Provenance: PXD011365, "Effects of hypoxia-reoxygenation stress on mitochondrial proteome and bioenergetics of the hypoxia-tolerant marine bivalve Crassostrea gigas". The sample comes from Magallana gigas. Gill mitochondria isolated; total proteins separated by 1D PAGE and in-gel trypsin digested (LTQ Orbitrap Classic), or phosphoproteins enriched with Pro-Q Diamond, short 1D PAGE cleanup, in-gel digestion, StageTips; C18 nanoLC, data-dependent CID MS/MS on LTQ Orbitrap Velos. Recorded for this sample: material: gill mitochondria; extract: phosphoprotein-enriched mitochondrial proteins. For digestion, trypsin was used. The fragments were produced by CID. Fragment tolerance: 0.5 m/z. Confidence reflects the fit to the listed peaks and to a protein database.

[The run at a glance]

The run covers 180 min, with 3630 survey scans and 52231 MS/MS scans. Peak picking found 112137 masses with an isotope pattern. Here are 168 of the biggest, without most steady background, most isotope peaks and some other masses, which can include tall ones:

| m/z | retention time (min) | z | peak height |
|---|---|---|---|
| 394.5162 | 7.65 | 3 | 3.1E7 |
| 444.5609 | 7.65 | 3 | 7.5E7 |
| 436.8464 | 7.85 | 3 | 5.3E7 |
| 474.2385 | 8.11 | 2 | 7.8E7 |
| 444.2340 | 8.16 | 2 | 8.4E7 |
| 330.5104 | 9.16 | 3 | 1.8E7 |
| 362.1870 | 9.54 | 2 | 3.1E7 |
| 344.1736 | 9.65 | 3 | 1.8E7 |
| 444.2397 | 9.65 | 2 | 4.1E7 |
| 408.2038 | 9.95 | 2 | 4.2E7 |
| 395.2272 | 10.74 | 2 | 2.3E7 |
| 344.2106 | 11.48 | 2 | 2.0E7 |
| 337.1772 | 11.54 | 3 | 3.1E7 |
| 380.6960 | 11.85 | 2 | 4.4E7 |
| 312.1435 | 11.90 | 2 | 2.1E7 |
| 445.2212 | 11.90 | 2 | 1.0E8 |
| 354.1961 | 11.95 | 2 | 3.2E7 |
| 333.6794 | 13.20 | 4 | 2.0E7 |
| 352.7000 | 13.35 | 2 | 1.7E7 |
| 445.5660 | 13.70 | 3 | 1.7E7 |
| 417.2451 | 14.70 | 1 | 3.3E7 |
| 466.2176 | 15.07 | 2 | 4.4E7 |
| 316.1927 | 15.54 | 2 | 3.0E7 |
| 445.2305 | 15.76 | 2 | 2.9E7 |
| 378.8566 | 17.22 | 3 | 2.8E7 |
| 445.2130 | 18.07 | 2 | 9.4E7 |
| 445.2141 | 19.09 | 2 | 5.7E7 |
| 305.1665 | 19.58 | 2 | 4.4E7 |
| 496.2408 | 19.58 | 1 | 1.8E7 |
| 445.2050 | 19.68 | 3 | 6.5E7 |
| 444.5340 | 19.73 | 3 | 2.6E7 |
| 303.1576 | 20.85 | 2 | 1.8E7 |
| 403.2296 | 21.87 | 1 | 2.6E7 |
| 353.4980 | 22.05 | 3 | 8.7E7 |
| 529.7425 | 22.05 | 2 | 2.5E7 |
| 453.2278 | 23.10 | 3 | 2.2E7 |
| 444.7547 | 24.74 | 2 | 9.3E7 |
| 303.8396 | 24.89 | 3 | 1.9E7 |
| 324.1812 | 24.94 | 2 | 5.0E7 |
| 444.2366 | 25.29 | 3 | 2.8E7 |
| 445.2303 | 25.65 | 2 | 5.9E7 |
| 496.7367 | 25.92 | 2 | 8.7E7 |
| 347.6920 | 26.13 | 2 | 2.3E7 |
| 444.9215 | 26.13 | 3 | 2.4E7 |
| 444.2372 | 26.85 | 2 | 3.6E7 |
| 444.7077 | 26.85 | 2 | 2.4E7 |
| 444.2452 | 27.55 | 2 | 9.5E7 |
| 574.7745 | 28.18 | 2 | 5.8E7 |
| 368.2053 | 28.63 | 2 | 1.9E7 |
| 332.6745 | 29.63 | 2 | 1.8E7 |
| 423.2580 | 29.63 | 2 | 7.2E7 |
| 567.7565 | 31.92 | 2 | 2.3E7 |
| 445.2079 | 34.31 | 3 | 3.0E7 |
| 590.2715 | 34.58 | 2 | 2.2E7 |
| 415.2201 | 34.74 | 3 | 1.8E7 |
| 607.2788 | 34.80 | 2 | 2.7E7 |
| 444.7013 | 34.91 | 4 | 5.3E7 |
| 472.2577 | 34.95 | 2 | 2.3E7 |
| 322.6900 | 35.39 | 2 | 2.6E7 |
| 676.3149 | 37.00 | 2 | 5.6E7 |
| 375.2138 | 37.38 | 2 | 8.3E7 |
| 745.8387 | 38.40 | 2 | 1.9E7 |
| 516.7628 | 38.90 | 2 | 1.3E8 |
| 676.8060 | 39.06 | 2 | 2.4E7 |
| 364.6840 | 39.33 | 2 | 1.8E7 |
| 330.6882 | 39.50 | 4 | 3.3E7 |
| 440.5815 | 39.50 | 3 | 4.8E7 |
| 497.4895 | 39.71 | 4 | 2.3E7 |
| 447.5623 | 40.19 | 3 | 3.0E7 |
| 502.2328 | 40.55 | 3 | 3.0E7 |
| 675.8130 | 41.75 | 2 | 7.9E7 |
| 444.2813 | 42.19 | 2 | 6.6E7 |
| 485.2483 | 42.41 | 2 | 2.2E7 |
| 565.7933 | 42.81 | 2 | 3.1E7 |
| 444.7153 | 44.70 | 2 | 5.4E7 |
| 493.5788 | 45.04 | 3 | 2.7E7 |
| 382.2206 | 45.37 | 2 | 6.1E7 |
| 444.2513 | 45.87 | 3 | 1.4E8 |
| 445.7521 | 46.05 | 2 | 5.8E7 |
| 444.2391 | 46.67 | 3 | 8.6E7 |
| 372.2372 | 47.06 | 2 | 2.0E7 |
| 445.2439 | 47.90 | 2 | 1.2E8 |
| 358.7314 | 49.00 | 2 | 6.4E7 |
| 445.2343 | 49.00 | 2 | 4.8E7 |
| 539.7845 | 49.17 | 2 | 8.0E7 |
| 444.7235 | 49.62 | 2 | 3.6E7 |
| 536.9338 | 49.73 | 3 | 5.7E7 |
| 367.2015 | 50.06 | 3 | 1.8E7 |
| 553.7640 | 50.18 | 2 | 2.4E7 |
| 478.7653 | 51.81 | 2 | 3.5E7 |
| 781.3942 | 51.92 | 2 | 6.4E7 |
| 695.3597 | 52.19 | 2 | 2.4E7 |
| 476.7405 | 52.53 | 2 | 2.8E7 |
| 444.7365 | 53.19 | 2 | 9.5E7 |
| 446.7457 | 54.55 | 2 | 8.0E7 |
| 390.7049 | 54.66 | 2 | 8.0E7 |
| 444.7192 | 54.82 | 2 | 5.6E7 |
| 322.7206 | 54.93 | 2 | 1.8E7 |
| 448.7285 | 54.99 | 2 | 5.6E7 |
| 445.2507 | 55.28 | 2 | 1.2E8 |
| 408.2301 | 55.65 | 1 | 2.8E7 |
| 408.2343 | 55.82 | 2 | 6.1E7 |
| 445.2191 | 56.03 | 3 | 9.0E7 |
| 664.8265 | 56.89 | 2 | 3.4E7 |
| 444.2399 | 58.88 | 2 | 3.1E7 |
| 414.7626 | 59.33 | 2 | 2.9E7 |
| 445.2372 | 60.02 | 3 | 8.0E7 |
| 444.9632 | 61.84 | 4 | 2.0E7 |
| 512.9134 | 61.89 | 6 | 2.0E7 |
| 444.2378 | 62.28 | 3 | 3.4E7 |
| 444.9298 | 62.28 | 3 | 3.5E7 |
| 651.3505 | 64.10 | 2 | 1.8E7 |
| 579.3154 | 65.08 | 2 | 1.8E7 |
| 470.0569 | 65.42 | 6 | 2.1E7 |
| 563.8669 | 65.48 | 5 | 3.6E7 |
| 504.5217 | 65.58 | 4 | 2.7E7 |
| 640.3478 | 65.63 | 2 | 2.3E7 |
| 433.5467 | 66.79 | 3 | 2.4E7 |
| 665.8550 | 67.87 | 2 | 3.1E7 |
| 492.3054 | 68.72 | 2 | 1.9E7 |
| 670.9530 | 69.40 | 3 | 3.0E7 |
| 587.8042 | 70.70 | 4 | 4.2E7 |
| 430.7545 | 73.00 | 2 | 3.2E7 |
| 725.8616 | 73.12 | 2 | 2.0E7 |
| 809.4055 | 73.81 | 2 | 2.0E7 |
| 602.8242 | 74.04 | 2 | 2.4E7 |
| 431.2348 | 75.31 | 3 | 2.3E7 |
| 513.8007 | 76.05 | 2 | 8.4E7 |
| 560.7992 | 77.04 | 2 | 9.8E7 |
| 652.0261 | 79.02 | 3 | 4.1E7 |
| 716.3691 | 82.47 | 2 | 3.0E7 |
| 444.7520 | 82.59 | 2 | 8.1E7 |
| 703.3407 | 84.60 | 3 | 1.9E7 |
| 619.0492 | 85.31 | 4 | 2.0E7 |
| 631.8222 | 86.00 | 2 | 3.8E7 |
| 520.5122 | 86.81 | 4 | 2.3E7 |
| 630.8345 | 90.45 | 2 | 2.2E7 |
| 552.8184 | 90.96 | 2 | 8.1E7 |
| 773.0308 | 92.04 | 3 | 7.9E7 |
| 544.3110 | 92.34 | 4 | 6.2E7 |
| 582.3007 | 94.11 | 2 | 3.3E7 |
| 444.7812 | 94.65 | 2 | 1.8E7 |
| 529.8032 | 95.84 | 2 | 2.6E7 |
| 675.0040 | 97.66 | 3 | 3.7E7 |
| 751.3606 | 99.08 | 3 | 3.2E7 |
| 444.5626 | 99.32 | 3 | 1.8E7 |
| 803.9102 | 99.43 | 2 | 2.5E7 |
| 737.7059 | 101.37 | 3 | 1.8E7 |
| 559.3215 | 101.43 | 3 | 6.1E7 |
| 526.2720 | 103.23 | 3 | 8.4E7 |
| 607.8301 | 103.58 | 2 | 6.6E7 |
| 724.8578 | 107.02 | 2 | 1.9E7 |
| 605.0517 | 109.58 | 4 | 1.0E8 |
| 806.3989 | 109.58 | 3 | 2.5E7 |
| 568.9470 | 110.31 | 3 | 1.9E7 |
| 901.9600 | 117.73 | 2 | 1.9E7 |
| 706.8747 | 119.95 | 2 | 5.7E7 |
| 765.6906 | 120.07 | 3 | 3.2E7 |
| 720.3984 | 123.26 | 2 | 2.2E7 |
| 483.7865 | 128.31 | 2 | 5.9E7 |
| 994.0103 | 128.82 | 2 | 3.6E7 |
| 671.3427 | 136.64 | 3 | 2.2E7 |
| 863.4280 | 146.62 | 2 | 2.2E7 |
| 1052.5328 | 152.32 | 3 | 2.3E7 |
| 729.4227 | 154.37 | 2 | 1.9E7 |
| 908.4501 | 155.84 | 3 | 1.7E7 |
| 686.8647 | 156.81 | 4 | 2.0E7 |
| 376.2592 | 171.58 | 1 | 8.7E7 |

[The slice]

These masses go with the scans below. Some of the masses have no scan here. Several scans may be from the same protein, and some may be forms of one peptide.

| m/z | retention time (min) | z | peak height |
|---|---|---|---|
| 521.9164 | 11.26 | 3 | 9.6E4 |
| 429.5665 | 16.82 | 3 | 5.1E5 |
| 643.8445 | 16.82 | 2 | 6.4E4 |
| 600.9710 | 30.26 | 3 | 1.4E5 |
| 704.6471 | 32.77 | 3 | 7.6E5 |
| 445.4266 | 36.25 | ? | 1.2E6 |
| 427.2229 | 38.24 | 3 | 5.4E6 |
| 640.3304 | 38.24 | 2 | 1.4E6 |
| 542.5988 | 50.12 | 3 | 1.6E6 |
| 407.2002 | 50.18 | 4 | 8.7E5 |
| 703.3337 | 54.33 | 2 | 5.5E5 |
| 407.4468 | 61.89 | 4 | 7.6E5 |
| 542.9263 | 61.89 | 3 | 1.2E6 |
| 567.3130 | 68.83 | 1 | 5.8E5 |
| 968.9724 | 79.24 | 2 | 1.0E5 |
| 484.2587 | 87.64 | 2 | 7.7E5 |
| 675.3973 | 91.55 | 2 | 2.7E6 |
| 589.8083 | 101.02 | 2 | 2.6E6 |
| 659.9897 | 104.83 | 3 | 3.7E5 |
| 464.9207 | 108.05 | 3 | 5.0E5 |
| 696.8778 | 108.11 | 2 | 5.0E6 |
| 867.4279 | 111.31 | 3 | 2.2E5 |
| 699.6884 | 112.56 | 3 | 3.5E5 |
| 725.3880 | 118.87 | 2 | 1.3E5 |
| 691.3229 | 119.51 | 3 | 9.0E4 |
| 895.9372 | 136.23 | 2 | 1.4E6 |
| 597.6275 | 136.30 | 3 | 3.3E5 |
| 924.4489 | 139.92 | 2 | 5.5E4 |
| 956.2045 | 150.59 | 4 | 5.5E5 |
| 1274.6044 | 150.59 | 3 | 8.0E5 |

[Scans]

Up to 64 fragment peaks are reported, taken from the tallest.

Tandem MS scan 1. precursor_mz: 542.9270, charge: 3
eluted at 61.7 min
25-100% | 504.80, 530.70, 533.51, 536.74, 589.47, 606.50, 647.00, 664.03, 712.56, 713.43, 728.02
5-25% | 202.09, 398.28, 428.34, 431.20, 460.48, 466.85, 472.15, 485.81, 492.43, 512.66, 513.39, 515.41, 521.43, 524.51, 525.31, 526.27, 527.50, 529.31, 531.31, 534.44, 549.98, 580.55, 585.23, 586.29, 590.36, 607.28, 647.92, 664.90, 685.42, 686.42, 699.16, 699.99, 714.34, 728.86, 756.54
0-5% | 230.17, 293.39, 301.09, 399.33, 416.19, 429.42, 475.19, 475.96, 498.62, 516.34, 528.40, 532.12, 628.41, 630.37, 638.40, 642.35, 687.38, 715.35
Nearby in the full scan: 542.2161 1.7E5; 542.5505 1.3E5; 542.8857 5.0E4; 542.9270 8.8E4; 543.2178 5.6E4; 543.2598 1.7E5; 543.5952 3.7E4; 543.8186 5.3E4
Leading candidate: N[Deamidated]GGADIDRIEIC[Carbamidomethyl]HR - 95%
From: Neural cell adhesion molecule 1 (A0A8W8L5W6, Magallana gigas)
Assignments: a3 202.09 | b3 230.17 | b4 301.09 | b5 416.19 | y3 472.15 | y12(3+) 485.81 | y7(2+) 492.43 | y13(3+) 504.80 | b6 529.31 | y8(2+) 549.98 | y4 585.23 | y4 M+1 586.29 | y9(2+) 606.50 | y10(2+) 664.03 | y12(2+) 728.02 | y13(2+) 756.54

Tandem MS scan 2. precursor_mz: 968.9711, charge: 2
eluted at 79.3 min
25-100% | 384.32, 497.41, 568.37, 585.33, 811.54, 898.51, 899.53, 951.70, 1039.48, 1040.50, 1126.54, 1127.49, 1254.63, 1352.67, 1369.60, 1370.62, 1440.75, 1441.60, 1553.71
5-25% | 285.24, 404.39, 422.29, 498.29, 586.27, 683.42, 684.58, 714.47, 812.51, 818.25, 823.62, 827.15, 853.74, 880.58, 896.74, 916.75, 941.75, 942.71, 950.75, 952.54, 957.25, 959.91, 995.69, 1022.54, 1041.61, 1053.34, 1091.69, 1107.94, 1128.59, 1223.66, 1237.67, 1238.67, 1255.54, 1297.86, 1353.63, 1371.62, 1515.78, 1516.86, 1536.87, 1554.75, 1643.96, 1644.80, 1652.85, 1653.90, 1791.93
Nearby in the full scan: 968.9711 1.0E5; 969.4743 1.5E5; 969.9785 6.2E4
Leading candidate: [Carbamidomethyl]-VQVLADQSPNNEYQFK - 75%; else something else - 25%
From: Neural cell adhesion molecule 1 (A0A8W8L5W6, Magallana gigas), if the peptide is right
Assignments: b2 285.24 | b3 384.32 | y3-18 404.39 | y3 422.29 | b4 497.41 | b4 M+1 498.29 | b5 568.37 | y4 585.33 | y4 M+1 586.27 | b6 683.42 | b6 M+1 684.58 | y5 714.47 | b7 811.54 | b7 M+1 812.51 | y14(2+) 827.15 | b8-18 880.58 | b8 898.51 | b8 M+1 899.53 | precursor-18(2+) 959.91 | b9 995.69 | y8-17 1022.54 | y8 1039.48 | y8 M+1 1040.50 | b10-18 1091.69 | y9 1126.54 | y9 M+1 1127.49 | b11 1223.66 | y10-17 1237.67 | y10-17 M+1 1238.67 | y10 1254.63 | y10 M+1 1255.54 | b12 1352.67 | b12 M+1 1353.63 | y11 1369.60 | y11 M+1 1370.62 | y12 1440.75 | y12 M+1 1441.60 | b13 1515.78 | b13 M+1 1516.86 | y13 1553.71 | y13 M+1 1554.75 | y14 1652.85 | y14 M+1 1653.90

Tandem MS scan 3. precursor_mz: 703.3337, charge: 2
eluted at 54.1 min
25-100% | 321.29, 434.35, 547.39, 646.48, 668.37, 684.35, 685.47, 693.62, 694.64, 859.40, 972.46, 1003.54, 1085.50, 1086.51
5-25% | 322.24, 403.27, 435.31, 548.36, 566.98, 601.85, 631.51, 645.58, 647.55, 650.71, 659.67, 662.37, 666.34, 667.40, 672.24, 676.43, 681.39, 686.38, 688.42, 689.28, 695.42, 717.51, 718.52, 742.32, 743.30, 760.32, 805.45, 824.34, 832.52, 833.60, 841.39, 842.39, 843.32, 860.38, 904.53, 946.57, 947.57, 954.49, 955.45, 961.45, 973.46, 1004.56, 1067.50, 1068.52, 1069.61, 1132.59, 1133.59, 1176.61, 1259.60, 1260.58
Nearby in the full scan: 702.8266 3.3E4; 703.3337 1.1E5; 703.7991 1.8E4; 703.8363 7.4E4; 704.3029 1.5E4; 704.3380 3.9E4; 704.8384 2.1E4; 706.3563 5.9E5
Leading candidate: SGEEGNDAVLIC[Propionamide]K - 90%
From: Neural cell adhesion molecule 1 (A0A8W8L5W6, Magallana gigas)
Assignments: y2 321.29 | b4 403.27 | y3 434.35 | y3 M+1 435.31 | y4 547.39 | y4 M+1 548.36 | y10(2+) 566.98 | y11(2+) 631.51 | y5 646.48 | y5 M+1 647.55 | b7-17 672.24 | b7 689.28 | precursor-18(2+) 694.64 | y6 717.51 | y6 M+1 718.52 | b8-18 742.32 | b8-17 743.30 | b8 760.32 | y7 832.52 | y7 M+1 833.60 | b9-18 841.39 | b9-17 842.39 | b9-17 M+1 843.32 | b9 859.40 | b9 M+1 860.38 | y8 946.57 | y8 M+1 947.57 | b10-18 954.49 | b10-17 955.45 | b10 972.46 | b10 M+1 973.46 | y9 1003.54 | y9 M+1 1004.56 | b11-18 1067.50 | b11-17 1068.52 | b11-17 M+1 1069.61 | b11 1085.50 | b11 M+1 1086.51 | y10 1132.59 | y10 M+1 1133.59 | b12 1259.60 | b12 M+1 1260.58

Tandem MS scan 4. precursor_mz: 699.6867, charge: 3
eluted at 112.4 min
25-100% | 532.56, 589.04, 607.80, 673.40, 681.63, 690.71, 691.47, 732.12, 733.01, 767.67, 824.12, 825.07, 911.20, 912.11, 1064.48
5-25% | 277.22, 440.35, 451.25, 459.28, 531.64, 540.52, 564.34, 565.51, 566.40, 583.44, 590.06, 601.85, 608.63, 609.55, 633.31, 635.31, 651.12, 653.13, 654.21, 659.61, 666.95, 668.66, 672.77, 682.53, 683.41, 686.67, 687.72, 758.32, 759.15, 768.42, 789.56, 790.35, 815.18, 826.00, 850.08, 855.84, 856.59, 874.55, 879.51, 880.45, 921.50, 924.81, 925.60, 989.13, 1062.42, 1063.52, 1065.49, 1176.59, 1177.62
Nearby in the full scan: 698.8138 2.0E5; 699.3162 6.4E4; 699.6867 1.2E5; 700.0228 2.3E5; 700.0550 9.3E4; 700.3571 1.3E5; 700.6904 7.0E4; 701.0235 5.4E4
Leading candidate: FEC[Propionamide]LATGKPPPEYLWFK - 90%
From: Neural cell adhesion molecule 1 (A0A8W8L5W6, Magallana gigas)
Assignments: b2 or y2-17 277.22 | b3 451.25 | y8(2+) 540.52 | b4 564.34 | y9(2+) 589.04 | y15(3+) 607.80 | b5 635.31 | y10(2+) 653.13 | y11(2+) 681.63 | y12(2+) 732.12 | y13(2+) 767.67 | y14-18(2+) 815.18 | y14(2+) 824.12 | y15(2+) 911.20 | b8 921.50 | y9 1176.59 | y9 M+1 1177.62

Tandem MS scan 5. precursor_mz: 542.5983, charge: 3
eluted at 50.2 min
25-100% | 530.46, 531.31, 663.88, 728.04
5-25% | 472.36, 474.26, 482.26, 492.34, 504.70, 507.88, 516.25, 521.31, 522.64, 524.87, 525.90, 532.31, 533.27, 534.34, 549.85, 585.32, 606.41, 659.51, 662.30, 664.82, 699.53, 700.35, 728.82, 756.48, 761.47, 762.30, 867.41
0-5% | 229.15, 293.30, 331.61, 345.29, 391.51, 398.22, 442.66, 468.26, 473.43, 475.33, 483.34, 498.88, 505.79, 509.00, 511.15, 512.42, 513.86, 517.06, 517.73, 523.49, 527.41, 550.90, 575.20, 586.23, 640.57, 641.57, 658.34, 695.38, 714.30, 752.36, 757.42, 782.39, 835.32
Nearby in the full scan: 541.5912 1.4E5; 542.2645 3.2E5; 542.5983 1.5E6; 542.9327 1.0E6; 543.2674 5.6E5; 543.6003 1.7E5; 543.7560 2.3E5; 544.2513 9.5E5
Against scan 1, this peptide measures about 0.99 Da lighter. Recurring here: scan 1's y4, y7(2+), y8(2+), y9(2+), y10(2+), y12(2+), y13(2+) and y13(3+).
Leading candidate: NGGADIDRIEIC[Carbamidomethyl]HR - 99%
From: Neural cell adhesion molecule 1 (A0A8W8L5W6, Magallana gigas)
Assignments: b3 229.15 | y7(2+) 492.34 | y13(3+) 504.70 | y8(2+) 549.85 | y4 585.32 | y4 M+1 586.23 | y9(2+) 606.41 | y10(2+) 663.88 | y11(2+) 699.53 | y5 714.30 | y12(2+) 728.04 | y13(2+) 756.48

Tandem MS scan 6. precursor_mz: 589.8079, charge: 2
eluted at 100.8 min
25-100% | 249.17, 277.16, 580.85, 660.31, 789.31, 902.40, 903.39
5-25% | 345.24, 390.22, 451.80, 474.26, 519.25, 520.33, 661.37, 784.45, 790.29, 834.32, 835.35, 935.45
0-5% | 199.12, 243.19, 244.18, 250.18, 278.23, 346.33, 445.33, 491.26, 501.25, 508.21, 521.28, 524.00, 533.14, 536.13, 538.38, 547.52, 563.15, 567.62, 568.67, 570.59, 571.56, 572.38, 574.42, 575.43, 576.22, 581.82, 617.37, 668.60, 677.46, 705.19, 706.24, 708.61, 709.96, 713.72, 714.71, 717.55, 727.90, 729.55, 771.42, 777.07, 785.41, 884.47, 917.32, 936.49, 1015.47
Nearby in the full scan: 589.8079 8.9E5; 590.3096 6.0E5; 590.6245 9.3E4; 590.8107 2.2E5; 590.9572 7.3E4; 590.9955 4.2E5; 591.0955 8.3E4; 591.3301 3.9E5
Leading candidate: YLLEWETPK - 99%
From: Neural cell adhesion molecule 1 (A0A8W8L5W6, Magallana gigas)
Assignments: y2 244.18 | a2 249.17 | b2 277.16 | y3 345.24 | b3 390.22 | y7(2+) 451.80 | y4 474.26 | a4 491.26 | b4-18 501.25 | b4 519.25 | precursor-18(2+) 580.85 | y5 660.31 | y5 M+1 661.37 | y6 789.31 | y6 M+1 790.29 | b6 834.32 | b6 M+1 835.35 | y7-18 884.47 | y7 902.40 | y7 M+1 903.39 | b7 935.45

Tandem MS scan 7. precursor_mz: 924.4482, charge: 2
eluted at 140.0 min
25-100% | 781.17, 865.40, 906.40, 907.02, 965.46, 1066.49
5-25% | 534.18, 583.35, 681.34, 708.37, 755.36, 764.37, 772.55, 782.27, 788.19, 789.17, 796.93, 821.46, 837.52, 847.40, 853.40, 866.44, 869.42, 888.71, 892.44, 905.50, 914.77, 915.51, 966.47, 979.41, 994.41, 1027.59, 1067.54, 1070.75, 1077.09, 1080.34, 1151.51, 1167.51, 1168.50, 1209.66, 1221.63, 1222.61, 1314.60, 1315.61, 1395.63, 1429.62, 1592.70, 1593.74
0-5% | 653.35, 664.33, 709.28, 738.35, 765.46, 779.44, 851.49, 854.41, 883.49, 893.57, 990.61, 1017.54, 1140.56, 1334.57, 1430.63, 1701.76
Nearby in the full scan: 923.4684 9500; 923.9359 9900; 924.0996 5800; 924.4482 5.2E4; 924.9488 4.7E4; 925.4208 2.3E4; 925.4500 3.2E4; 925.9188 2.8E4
Leading candidate: [Carbamidomethyl]-VVYDFTTPLGDYLC[Carbamidomethyl]K - 70%; else something else - 30%
From: Neural cell adhesion molecule 1 (A0A8W8L5W6, Magallana gigas), if the peptide is right
Assignments: b4 534.18 | y4 583.35 | a5 653.35 | b5 681.34 | y6-17 738.35 | y6 755.36 | b6-18 764.37 | b6-18 M+1 765.46 | y13(2+) 796.93 | b7-18 865.40 | b7-18 M+1 866.44 | b7 883.49 | precursor-18(2+) 915.51 | y8 965.46 | y8 M+1 966.47 | y9 1066.49 | y9 M+1 1067.54 | y10 1167.51 | y10 M+1 1168.50 | y11 1314.60 | y11 M+1 1315.61 | y12 1429.62 | y12 M+1 1430.63 | y13 1592.70 | y13 M+1 1593.74 | b14 1701.76

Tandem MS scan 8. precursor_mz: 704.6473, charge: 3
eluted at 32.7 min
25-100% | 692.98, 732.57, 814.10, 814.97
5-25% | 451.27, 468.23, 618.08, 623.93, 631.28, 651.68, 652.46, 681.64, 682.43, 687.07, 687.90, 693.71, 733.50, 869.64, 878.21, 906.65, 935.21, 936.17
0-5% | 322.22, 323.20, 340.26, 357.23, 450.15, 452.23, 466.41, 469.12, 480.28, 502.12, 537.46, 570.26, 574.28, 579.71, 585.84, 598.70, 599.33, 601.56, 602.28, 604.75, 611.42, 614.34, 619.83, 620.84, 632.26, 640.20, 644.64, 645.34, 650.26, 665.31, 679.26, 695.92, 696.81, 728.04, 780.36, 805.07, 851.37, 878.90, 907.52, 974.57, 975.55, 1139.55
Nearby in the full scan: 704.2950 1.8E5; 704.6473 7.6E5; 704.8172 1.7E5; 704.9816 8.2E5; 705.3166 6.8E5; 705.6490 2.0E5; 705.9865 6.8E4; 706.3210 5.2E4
Leading candidate: ENGGQYTC[Carbamidomethyl]EAATQGAPSDKK - 99%
From: Neural cell adhesion molecule 1 (A0A8W8L5W6, Magallana gigas)
Assignments: y6(2+) 323.20 | y9(2+) 466.41 | b5-18 468.23 | y5 574.28 | y18(3+) 623.93 | b6-18 631.28 | y13(2+) 681.64 | y14(2+) 732.57 | y15(2+) 814.10 | y16(2+) 878.21 | y17(2+) 906.65 | y18(2+) 935.21

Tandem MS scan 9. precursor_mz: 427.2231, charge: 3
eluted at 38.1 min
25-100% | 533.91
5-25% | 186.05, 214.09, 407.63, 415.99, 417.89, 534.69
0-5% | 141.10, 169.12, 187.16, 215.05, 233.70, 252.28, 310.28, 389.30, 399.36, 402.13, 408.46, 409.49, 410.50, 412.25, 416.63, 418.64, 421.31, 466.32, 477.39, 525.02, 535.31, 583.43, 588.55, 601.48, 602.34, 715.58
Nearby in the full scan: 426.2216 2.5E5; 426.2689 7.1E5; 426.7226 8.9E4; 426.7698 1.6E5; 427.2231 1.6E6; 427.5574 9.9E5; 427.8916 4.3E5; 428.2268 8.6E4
Leading candidate: NVIKDDEGVYK - 99%
From: Neural cell adhesion molecule 1 (A0A8W8L5W6, Magallana gigas)
Assignments: a2 186.05 | b2 214.09 | b7(2+) 407.63 | y3 409.49 | y4 466.32 | y9-18(2+) 525.02 | y9(2+) 533.91 | y10(2+) 583.43

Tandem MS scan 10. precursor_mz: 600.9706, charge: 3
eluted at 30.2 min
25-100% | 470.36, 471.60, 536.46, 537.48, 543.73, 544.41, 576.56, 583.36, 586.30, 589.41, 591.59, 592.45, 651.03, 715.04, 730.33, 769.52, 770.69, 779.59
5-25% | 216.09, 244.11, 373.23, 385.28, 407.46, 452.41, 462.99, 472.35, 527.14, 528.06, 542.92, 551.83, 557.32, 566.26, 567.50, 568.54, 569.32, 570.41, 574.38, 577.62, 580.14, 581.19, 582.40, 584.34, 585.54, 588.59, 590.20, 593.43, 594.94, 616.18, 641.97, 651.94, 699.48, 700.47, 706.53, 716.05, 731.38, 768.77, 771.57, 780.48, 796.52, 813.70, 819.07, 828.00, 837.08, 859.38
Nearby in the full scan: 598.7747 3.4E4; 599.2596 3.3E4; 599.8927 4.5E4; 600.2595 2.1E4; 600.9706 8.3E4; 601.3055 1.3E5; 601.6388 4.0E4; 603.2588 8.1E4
Leading candidate: [Carbamidomethyl]-DAEKGGDEENTKPLLK - 55%; else D[Carbamidomethyl]AEKGGDEENTKPLLK - 10%; else something else - 35%
The site of the modification is ambiguous.
From: Neural cell adhesion molecule 1 (A0A8W8L5W6, Magallana gigas), if the peptide is right
Assignments for the first candidate: a2 216.09 | b2 244.11 | y3 or b3 373.23 | y4 470.36 | y9(2+) 536.46 | y15(3+) 543.73 | b10(2+) 551.83 | y12(2+) 651.03 | y6 699.48 | y13(2+) or b13(2+) 715.04 | b7 730.33 | b7 M+1 731.38 | y14(2+) 779.59 | y7-17 796.52 | y7 813.70 | b15(2+) 828.00 | b8 859.38

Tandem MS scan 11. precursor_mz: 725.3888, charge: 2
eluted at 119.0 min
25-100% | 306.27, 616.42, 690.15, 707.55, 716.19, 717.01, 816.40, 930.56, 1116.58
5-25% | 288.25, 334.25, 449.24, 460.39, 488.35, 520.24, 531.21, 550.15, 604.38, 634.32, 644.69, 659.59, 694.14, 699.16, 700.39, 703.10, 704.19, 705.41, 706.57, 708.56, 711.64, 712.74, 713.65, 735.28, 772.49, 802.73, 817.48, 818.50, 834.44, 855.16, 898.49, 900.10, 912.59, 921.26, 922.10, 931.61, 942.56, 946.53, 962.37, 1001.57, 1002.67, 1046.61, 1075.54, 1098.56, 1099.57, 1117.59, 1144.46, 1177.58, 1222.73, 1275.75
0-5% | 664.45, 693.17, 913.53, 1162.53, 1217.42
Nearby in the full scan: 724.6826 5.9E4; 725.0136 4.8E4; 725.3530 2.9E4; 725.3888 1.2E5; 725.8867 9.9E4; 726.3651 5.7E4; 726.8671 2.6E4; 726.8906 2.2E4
Leading candidate: [Carbamidomethyl]-YIDANTVQSILR - 70%; else something else - 30%
From: Neural cell adhesion molecule 1 (A0A8W8L5W6, Magallana gigas), if the peptide is right
Assignments: y2 288.25 | a2 306.27 | b2 334.25 | b3 449.24 | y4 488.35 | b4 520.24 | y5 616.42 | b5 634.32 | precursor-18(2+) 716.19 | b6 735.28 | y7 or b7-18 816.40 | b7 834.44 | y8-18 912.59 | y8 930.56 | y8 M+1 931.61 | b8 962.37 | y9 1001.57 | y9 M+1 1002.67 | y10-18 1098.56 | y10-17 1099.57 | y10 1116.58 | y10 M+1 1117.59 | b10 1162.53 | b11 1275.75

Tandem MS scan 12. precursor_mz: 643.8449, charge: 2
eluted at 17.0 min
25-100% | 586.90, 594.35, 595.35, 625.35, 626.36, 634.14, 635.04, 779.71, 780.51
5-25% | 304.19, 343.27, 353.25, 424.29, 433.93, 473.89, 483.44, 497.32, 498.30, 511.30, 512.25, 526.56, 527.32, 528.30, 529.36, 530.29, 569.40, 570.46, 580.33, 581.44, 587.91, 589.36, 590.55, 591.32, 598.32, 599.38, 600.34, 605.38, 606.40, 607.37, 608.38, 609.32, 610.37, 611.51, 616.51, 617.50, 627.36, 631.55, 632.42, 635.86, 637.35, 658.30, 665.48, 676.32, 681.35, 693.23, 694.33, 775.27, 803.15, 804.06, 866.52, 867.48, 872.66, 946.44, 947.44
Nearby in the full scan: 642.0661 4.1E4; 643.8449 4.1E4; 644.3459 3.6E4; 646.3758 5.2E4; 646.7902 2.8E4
Leading candidate: FSSVSNAPPPKR - 99%
From: Neural cell adhesion molecule 1 (A0A8W8L5W6, Magallana gigas)
Assignments: b3-18 304.19 | y8(2+) 433.93 | y9(2+) 483.44 | y4 497.32 | y4 M+1 498.30 | y11(2+) 570.46 | y5 594.35 | y5 M+1 595.35 | precursor-18(2+) 635.04 | y6 665.48 | b7-17 676.32 | b7 693.23 | b7 M+1 694.33 | y7 779.71 | y8 866.52 | y8 M+1 867.48

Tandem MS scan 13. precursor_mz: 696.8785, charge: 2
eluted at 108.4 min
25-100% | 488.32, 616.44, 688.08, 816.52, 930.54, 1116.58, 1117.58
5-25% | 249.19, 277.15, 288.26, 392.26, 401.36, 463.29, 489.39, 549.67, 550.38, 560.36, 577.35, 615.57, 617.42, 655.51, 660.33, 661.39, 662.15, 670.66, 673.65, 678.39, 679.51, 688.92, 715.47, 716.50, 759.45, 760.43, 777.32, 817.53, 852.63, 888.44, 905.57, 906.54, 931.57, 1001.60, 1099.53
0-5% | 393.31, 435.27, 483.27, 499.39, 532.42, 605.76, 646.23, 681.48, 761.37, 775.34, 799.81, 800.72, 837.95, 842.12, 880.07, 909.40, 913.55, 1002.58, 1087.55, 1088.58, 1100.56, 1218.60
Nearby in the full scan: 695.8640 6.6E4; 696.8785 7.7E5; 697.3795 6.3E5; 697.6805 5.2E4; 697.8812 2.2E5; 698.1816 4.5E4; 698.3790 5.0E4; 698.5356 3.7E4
Leading candidate: YIDANTVQSILR - 99%
From: Neural cell adhesion molecule 1 (A0A8W8L5W6, Magallana gigas)
Assignments: a2 249.19 | b2 277.15 | y2 288.26 | b3 392.26 | b3 M+1 393.31 | y3 401.36 | a4 435.27 | b4 463.29 | y4 488.32 | y4 M+1 489.39 | b5-17 560.36 | b5 577.35 | y11(2+) 615.57 | y5 616.44 | y5 M+1 617.42 | b6-18 660.33 | b6-17 661.39 | b6 678.39 | precursor-18(2+) 688.08 | y6 715.47 | y6 M+1 716.50 | b7-18 759.45 | b7-17 760.43 | b7-17 M+1 761.37 | b7 777.32 | y7 816.52 | y7 M+1 817.53 | b8-17 888.44 | b8 905.57 | y8-17 913.55 | y8 930.54 | y8 M+1 931.57 | y9 1001.60 | y9 M+1 1002.58 | b10-18 1087.55 | b10-17 1088.58 | y10-17 1099.53 | y10-17 M+1 1100.56 | y10 1116.58 | y10 M+1 1117.58 | b11 1218.60

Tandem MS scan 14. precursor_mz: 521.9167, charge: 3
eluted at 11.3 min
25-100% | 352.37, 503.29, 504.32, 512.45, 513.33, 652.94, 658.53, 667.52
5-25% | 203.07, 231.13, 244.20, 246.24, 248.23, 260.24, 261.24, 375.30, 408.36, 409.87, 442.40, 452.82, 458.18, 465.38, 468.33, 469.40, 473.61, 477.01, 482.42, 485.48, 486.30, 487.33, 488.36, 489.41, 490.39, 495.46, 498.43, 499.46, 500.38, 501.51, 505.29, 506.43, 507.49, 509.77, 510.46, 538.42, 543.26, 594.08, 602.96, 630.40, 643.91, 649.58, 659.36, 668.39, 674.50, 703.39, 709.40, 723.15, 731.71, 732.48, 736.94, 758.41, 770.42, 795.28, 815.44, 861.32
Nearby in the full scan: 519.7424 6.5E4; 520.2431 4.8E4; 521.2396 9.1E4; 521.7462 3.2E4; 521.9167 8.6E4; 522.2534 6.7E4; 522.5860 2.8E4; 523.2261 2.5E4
Leading candidate: TEEEEKN[Deamidated]GKEELK - 98%
From: Neural cell adhesion molecule 1 (A0A8W8L5W6, Magallana gigas)
Assignments: a2 203.07 | b2 231.13 | y2 260.24 | y6(2+) 352.37 | y7(2+) 409.87 | y8(2+) or b12(3+) 473.61 | y12(3+) 488.36 | y4-18 500.38 | y9(2+) 538.42 | y10(2+) 602.96 | b11-18(2+) 643.91 | b11(2+) 652.94 | y11-18(2+) 658.53 | y11(2+) 667.52 | y6 703.39 | b12(2+) 709.40 | b7 861.32

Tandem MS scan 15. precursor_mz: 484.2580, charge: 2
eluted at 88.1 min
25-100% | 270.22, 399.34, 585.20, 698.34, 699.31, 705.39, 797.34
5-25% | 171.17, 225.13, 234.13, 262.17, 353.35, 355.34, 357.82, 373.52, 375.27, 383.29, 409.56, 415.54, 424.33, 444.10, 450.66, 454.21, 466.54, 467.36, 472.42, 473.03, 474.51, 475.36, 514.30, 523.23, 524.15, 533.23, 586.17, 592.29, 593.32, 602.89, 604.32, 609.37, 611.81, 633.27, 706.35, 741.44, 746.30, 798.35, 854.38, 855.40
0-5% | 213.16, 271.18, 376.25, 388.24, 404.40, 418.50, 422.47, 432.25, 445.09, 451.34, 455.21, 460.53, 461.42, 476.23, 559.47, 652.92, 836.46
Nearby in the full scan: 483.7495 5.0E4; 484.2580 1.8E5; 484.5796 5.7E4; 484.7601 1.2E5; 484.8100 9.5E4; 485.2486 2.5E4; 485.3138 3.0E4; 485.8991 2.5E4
Leading candidate: LGVIMC[Carbamidomethyl]FK - 99%
From: Neural cell adhesion molecule 1 (A0A8W8L5W6, Magallana gigas)
Assignments: b2 171.17 | b3 270.22 | b4 383.29 | y6(2+) 399.34 | y3 454.21 | y3 M+1 455.21 | precursor-18(2+) 475.36 | b5 514.30 | y4 585.20 | y4 M+1 586.17 | y5 698.34 | y5 M+1 699.31 | y6 797.34 | y6 M+1 798.35 | y7-18 836.46 | y7 854.38 | y7 M+1 855.40

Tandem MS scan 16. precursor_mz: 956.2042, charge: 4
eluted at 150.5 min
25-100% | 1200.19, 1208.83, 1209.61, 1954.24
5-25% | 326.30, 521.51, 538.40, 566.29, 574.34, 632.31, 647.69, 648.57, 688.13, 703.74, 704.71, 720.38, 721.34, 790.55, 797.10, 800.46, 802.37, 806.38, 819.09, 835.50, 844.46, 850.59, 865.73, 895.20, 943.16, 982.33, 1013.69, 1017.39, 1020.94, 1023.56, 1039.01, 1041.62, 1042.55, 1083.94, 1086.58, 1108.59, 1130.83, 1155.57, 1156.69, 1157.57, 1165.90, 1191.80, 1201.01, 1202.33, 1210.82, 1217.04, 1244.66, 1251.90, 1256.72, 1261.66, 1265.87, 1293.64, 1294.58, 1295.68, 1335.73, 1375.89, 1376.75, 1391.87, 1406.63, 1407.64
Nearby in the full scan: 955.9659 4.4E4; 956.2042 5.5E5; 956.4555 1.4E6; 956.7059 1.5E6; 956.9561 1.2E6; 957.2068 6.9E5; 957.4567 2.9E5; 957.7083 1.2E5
Leading candidate: ETITEFVC[Carbamidomethyl]QNALPNQSTYELTNLNPNTYYEVR - 90%
From: Neural cell adhesion molecule 1 (A0A8W8L5W6, Magallana gigas)
Assignments: b3-18 326.30 | y8(2+) 521.51 | y4 566.29 | b5 574.34 | b7-18 802.37 | y8-18 1023.56 | y17(2+) 1039.01 | y8 1041.62 | y8 M+1 1042.55 | b9 1108.59 | y9 1155.57 | y9 M+1 1156.69 | y20(2+) 1208.83 | b11 1293.64 | b11 M+1 1294.58 | b12 1406.63 | b12 M+1 1407.64

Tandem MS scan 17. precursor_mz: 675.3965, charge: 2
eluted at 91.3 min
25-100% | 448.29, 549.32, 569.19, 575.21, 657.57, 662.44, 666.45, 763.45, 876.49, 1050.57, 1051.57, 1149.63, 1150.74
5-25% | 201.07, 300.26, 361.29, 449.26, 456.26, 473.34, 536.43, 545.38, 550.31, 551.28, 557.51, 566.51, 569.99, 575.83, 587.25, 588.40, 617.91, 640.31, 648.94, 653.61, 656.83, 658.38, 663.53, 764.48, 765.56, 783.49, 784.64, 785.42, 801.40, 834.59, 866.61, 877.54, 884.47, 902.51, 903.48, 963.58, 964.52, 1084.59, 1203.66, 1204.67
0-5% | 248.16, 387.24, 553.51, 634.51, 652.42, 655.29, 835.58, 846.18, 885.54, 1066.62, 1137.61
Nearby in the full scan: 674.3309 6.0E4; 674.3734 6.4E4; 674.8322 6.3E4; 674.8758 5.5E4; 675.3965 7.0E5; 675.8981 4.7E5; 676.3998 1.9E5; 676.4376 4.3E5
Leading candidate: TVVSSLTITSLTK - 99%
From: Neural cell adhesion molecule 1 (A0A8W8L5W6, Magallana gigas)
Assignments: b2 201.07 | y2 248.16 | b3 300.26 | y3 361.29 | b4 387.24 | y4 448.29 | y4 M+1 449.26 | b5-18 456.26 | y9-18(2+) 473.34 | y5 549.32 | y5 M+1 550.31 | y11-18(2+) 566.51 | y11(2+) 575.21 | b6 587.25 | b6 M+1 588.40 | y6 662.44 | precursor-18(2+) 666.45 | y7 763.45 | y7 M+1 764.48 | b8-18 783.49 | b8 801.40 | y8 876.49 | y8 M+1 877.54 | b9-18 884.47 | b9-18 M+1 885.54 | b9 902.51 | b9 M+1 903.48 | y9 963.58 | y9 M+1 964.52 | y10 1050.57 | y10 M+1 1051.57 | b11-18 1084.59 | y11 1149.63 | y11 M+1 1150.74 | b12 1203.66 | b12 M+1 1204.67

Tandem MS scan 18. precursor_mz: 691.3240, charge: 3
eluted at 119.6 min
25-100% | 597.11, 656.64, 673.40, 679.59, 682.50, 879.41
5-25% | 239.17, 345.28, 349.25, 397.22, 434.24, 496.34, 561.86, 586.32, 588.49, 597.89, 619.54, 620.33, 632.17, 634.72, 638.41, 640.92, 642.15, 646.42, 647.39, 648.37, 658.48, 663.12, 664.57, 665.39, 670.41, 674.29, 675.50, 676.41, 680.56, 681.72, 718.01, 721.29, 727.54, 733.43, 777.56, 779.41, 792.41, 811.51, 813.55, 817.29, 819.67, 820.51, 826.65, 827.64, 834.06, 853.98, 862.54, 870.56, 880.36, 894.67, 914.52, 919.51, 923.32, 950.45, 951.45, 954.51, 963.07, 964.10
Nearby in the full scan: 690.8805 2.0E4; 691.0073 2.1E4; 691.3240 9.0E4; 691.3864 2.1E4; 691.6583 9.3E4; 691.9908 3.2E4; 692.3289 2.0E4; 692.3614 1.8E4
Leading candidate: [Carbamidomethyl]-YKPAFDPDMASTAWTWK - 65%; else YK[Carbamidomethyl]PAFDPDMASTAWTWK - 5%; else something else - 30%
The site of the modification is ambiguous.
From: Neural cell adhesion molecule 1 (A0A8W8L5W6, Magallana gigas), if the peptide is right
Assignments for the first candidate: b2 349.25 | y3 434.24 | b8(2+) 496.34 | b9(2+) 561.86 | b10(2+) 597.11 | y4 620.33 | y11-18(2+) 638.41 | b11(2+) 640.92 | b5-18 646.42 | y11(2+) or b5-17 647.39 | y5-18 673.40 | b12-18(2+) 682.50 | b6 779.41 | y6 792.41 | b14(2+) 819.67 | b15(2+) 870.56 | y7 879.41 | y7 M+1 880.36 | y8 950.45 | y8 M+1 951.45

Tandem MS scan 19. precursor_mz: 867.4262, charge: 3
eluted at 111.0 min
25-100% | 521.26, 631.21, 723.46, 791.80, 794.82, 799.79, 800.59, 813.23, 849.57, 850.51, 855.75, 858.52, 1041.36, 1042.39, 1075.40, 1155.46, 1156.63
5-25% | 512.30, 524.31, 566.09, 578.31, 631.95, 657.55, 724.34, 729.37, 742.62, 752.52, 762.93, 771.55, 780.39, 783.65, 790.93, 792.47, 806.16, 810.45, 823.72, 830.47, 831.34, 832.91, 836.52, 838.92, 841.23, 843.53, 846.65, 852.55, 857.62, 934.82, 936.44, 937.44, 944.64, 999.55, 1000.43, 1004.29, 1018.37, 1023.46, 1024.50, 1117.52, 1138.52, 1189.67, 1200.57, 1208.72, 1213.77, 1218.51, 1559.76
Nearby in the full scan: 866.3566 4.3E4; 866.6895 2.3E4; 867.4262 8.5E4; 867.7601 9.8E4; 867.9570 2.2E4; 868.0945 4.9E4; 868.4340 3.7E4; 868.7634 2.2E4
Against scan 16, this peptide measures about 1221.53 Da lighter. Recurring here: that scan's y4, y8, y8(2+), y9 and y20(2+).
Leading candidate: ALPNQSTYELTNLNPNTYYEVR - 99%
From: Neural cell adhesion molecule 1 (A0A8W8L5W6, Magallana gigas)
Assignments: y8(2+) 521.26 | b5 524.31 | y4 566.09 | y9(2+) 578.31 | b13(2+) 723.46 | y5 729.37 | y12(2+) 742.62 | b14-18(2+) 771.55 | b14(2+) 780.39 | y6-17 813.23 | y6 830.47 | b9 1004.29 | b18(2+) 1018.37 | y8-18 1023.46 | y8-17 1024.50 | y8 1041.36 | y8 M+1 1042.39 | b10 1117.52 | y9-17 1138.52 | y9 1155.46 | y9 M+1 1156.63 | y20(2+) 1208.72 | b21(2+) 1213.77 | b11 1218.51 | b14 1559.76

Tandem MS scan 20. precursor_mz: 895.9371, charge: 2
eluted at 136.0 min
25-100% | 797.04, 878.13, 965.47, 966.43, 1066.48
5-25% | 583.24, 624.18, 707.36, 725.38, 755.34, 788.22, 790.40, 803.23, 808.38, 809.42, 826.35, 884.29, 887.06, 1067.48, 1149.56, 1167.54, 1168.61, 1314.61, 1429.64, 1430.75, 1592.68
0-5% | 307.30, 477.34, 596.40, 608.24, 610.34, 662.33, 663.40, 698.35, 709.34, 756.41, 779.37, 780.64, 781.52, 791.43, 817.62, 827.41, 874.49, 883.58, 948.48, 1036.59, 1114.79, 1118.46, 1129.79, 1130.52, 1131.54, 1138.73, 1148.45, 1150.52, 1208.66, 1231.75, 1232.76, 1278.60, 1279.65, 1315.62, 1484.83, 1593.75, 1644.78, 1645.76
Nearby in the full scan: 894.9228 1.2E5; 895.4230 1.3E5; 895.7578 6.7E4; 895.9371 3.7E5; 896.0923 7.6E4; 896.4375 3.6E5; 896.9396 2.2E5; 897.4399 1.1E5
Leading candidate: VVYDFTTPLGDYLC[Carbamidomethyl]K - 99%
From: Neural cell adhesion molecule 1 (A0A8W8L5W6, Magallana gigas)
Assignments: b4 477.34 | y4 583.24 | a5 596.40 | b5 624.18 | y5 698.35 | b6-18 707.36 | b6 725.38 | y6 755.34 | y6 M+1 756.41 | y13(2+) 797.04 | b7-18 808.38 | b7-18 M+1 809.42 | b7 826.35 | b7 M+1 827.41 | precursor-18(2+) 887.06 | y8-17 948.48 | y8 965.47 | y8 M+1 966.43 | b9 1036.59 | y9 1066.48 | y9 M+1 1067.48 | y10-18 1149.56 | y10 1167.54 | y10 M+1 1168.61 | b11 1208.66 | y11 1314.61 | y11 M+1 1315.62 | y12 1429.64 | y12 M+1 1430.75 | b13 1484.83 | y13 1592.68 | y13 M+1 1593.75 | b14 1644.78 | b14 M+1 1645.76

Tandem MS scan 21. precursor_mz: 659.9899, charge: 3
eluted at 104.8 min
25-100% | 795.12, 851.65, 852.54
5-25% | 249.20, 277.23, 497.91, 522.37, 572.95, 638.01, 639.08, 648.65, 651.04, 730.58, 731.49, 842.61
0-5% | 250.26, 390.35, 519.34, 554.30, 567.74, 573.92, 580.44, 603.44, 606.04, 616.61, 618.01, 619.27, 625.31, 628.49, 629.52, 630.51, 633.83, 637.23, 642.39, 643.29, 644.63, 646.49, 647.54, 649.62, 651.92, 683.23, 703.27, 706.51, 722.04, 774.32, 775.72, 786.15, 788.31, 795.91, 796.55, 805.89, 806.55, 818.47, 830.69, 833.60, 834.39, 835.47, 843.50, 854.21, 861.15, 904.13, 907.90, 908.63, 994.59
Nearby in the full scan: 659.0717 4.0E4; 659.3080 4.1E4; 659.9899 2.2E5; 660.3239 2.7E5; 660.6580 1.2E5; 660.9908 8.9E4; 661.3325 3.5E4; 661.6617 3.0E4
Compared with scan 6, this peptide measures about 799.35 Da heavier. The peaks in common include that scan's b2, b4 and b6. Moved by the same mass, divided by the ion's charge: that scan's y7(2+) to 851.65 (y15(2+) here).
Leading candidate: YLLEWETPKN[Deamidated]GGADIDR - 95%
From: Neural cell adhesion molecule 1 (A0A8W8L5W6, Magallana gigas)
Assignments: a2 249.20 | b2 277.23 | b4 519.34 | y10(2+) 522.37 | y11(2+) 572.95 | y12(2+) 637.23 | y7 703.27 | y13(2+) 730.58 | y14(2+) 795.12 | b6 834.39 | b6 M+1 835.47 | y15(2+) 851.65 | y16(2+) 907.90

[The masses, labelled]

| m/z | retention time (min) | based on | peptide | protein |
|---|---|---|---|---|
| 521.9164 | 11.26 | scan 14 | TEEEEKN[Deamidated]GKEELK | Neural cell adhesion molecule 1 (A0A8W8L5W6) |
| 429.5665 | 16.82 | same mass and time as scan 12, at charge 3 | FSSVSNAPPPKR | Neural cell adhesion molecule 1 (A0A8W8L5W6) |
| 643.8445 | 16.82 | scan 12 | FSSVSNAPPPKR | Neural cell adhesion molecule 1 (A0A8W8L5W6) |
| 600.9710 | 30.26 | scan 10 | [Carbamidomethyl]-DAEKGGDEENTKPLLK (uncertain) | Neural cell adhesion molecule 1 (A0A8W8L5W6), if the peptide is right |
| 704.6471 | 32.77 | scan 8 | ENGGQYTC[Carbamidomethyl]EAATQGAPSDKK | Neural cell adhesion molecule 1 (A0A8W8L5W6) |
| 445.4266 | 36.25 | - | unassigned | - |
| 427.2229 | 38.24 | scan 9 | NVIKDDEGVYK | Neural cell adhesion molecule 1 (A0A8W8L5W6) |
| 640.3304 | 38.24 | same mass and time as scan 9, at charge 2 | NVIKDDEGVYK | Neural cell adhesion molecule 1 (A0A8W8L5W6) |
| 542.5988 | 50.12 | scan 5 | NGGADIDRIEIC[Carbamidomethyl]HR | Neural cell adhesion molecule 1 (A0A8W8L5W6) |
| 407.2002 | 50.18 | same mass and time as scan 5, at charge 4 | NGGADIDRIEIC[Carbamidomethyl]HR | Neural cell adhesion molecule 1 (A0A8W8L5W6) |
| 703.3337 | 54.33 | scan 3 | SGEEGNDAVLIC[Propionamide]K | Neural cell adhesion molecule 1 (A0A8W8L5W6) |
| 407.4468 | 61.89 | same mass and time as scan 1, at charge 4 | N[Deamidated]GGADIDRIEIC[Carbamidomethyl]HR | Neural cell adhesion molecule 1 (A0A8W8L5W6) |
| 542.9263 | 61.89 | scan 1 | N[Deamidated]GGADIDRIEIC[Carbamidomethyl]HR | Neural cell adhesion molecule 1 (A0A8W8L5W6) |
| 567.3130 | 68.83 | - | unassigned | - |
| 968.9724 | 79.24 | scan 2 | [Carbamidomethyl]-VQVLADQSPNNEYQFK (uncertain) | Neural cell adhesion molecule 1 (A0A8W8L5W6), if the peptide is right |
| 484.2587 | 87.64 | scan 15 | LGVIMC[Carbamidomethyl]FK | Neural cell adhesion molecule 1 (A0A8W8L5W6) |
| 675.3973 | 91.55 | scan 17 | TVVSSLTITSLTK | Neural cell adhesion molecule 1 (A0A8W8L5W6) |
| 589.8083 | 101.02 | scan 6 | YLLEWETPK | Neural cell adhesion molecule 1 (A0A8W8L5W6) |
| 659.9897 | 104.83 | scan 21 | YLLEWETPKN[Deamidated]GGADIDR | Neural cell adhesion molecule 1 (A0A8W8L5W6) |
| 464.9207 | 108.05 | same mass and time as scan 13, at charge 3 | YIDANTVQSILR | Neural cell adhesion molecule 1 (A0A8W8L5W6) |
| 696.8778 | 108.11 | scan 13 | YIDANTVQSILR | Neural cell adhesion molecule 1 (A0A8W8L5W6) |
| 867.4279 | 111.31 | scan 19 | ALPNQSTYELTNLNPNTYYEVR | Neural cell adhesion molecule 1 (A0A8W8L5W6) |
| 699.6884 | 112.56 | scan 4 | FEC[Propionamide]LATGKPPPEYLWFK | Neural cell adhesion molecule 1 (A0A8W8L5W6) |
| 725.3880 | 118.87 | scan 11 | [Carbamidomethyl]-YIDANTVQSILR (uncertain) | Neural cell adhesion molecule 1 (A0A8W8L5W6), if the peptide is right |
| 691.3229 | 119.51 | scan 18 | [Carbamidomethyl]-YKPAFDPDMASTAWTWK (uncertain) | Neural cell adhesion molecule 1 (A0A8W8L5W6), if the peptide is right |
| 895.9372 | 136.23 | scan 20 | VVYDFTTPLGDYLC[Carbamidomethyl]K | Neural cell adhesion molecule 1 (A0A8W8L5W6) |
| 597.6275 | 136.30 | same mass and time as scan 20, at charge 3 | VVYDFTTPLGDYLC[Carbamidomethyl]K | Neural cell adhesion molecule 1 (A0A8W8L5W6) |
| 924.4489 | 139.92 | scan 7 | [Carbamidomethyl]-VVYDFTTPLGDYLC[Carbamidomethyl]K (uncertain) | Neural cell adhesion molecule 1 (A0A8W8L5W6), if the peptide is right |
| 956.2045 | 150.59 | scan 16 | ETITEFVC[Carbamidomethyl]QNALPNQSTYELTNLNPNTYYEVR | Neural cell adhesion molecule 1 (A0A8W8L5W6) |
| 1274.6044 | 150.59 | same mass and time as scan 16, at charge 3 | ETITEFVC[Carbamidomethyl]QNALPNQSTYELTNLNPNTYYEVR | Neural cell adhesion molecule 1 (A0A8W8L5W6) |

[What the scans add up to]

- Scans 1, 3, 4, 5, 6, 8, 9, 12, 13, 14, 15, 16, 17, 19, 20 and 21: 15 peptides of Neural cell adhesion molecule 1 (A0A8W8L5W6, Magallana gigas). These scans cover residues 246-262, 287-297, 328-340, 371-403, 472-498, 539-550, 637-659, 677-708, 796-803 and 835-847 of its 909 residues. Scans 2, 7, 10, 11 and 18 may belong here too.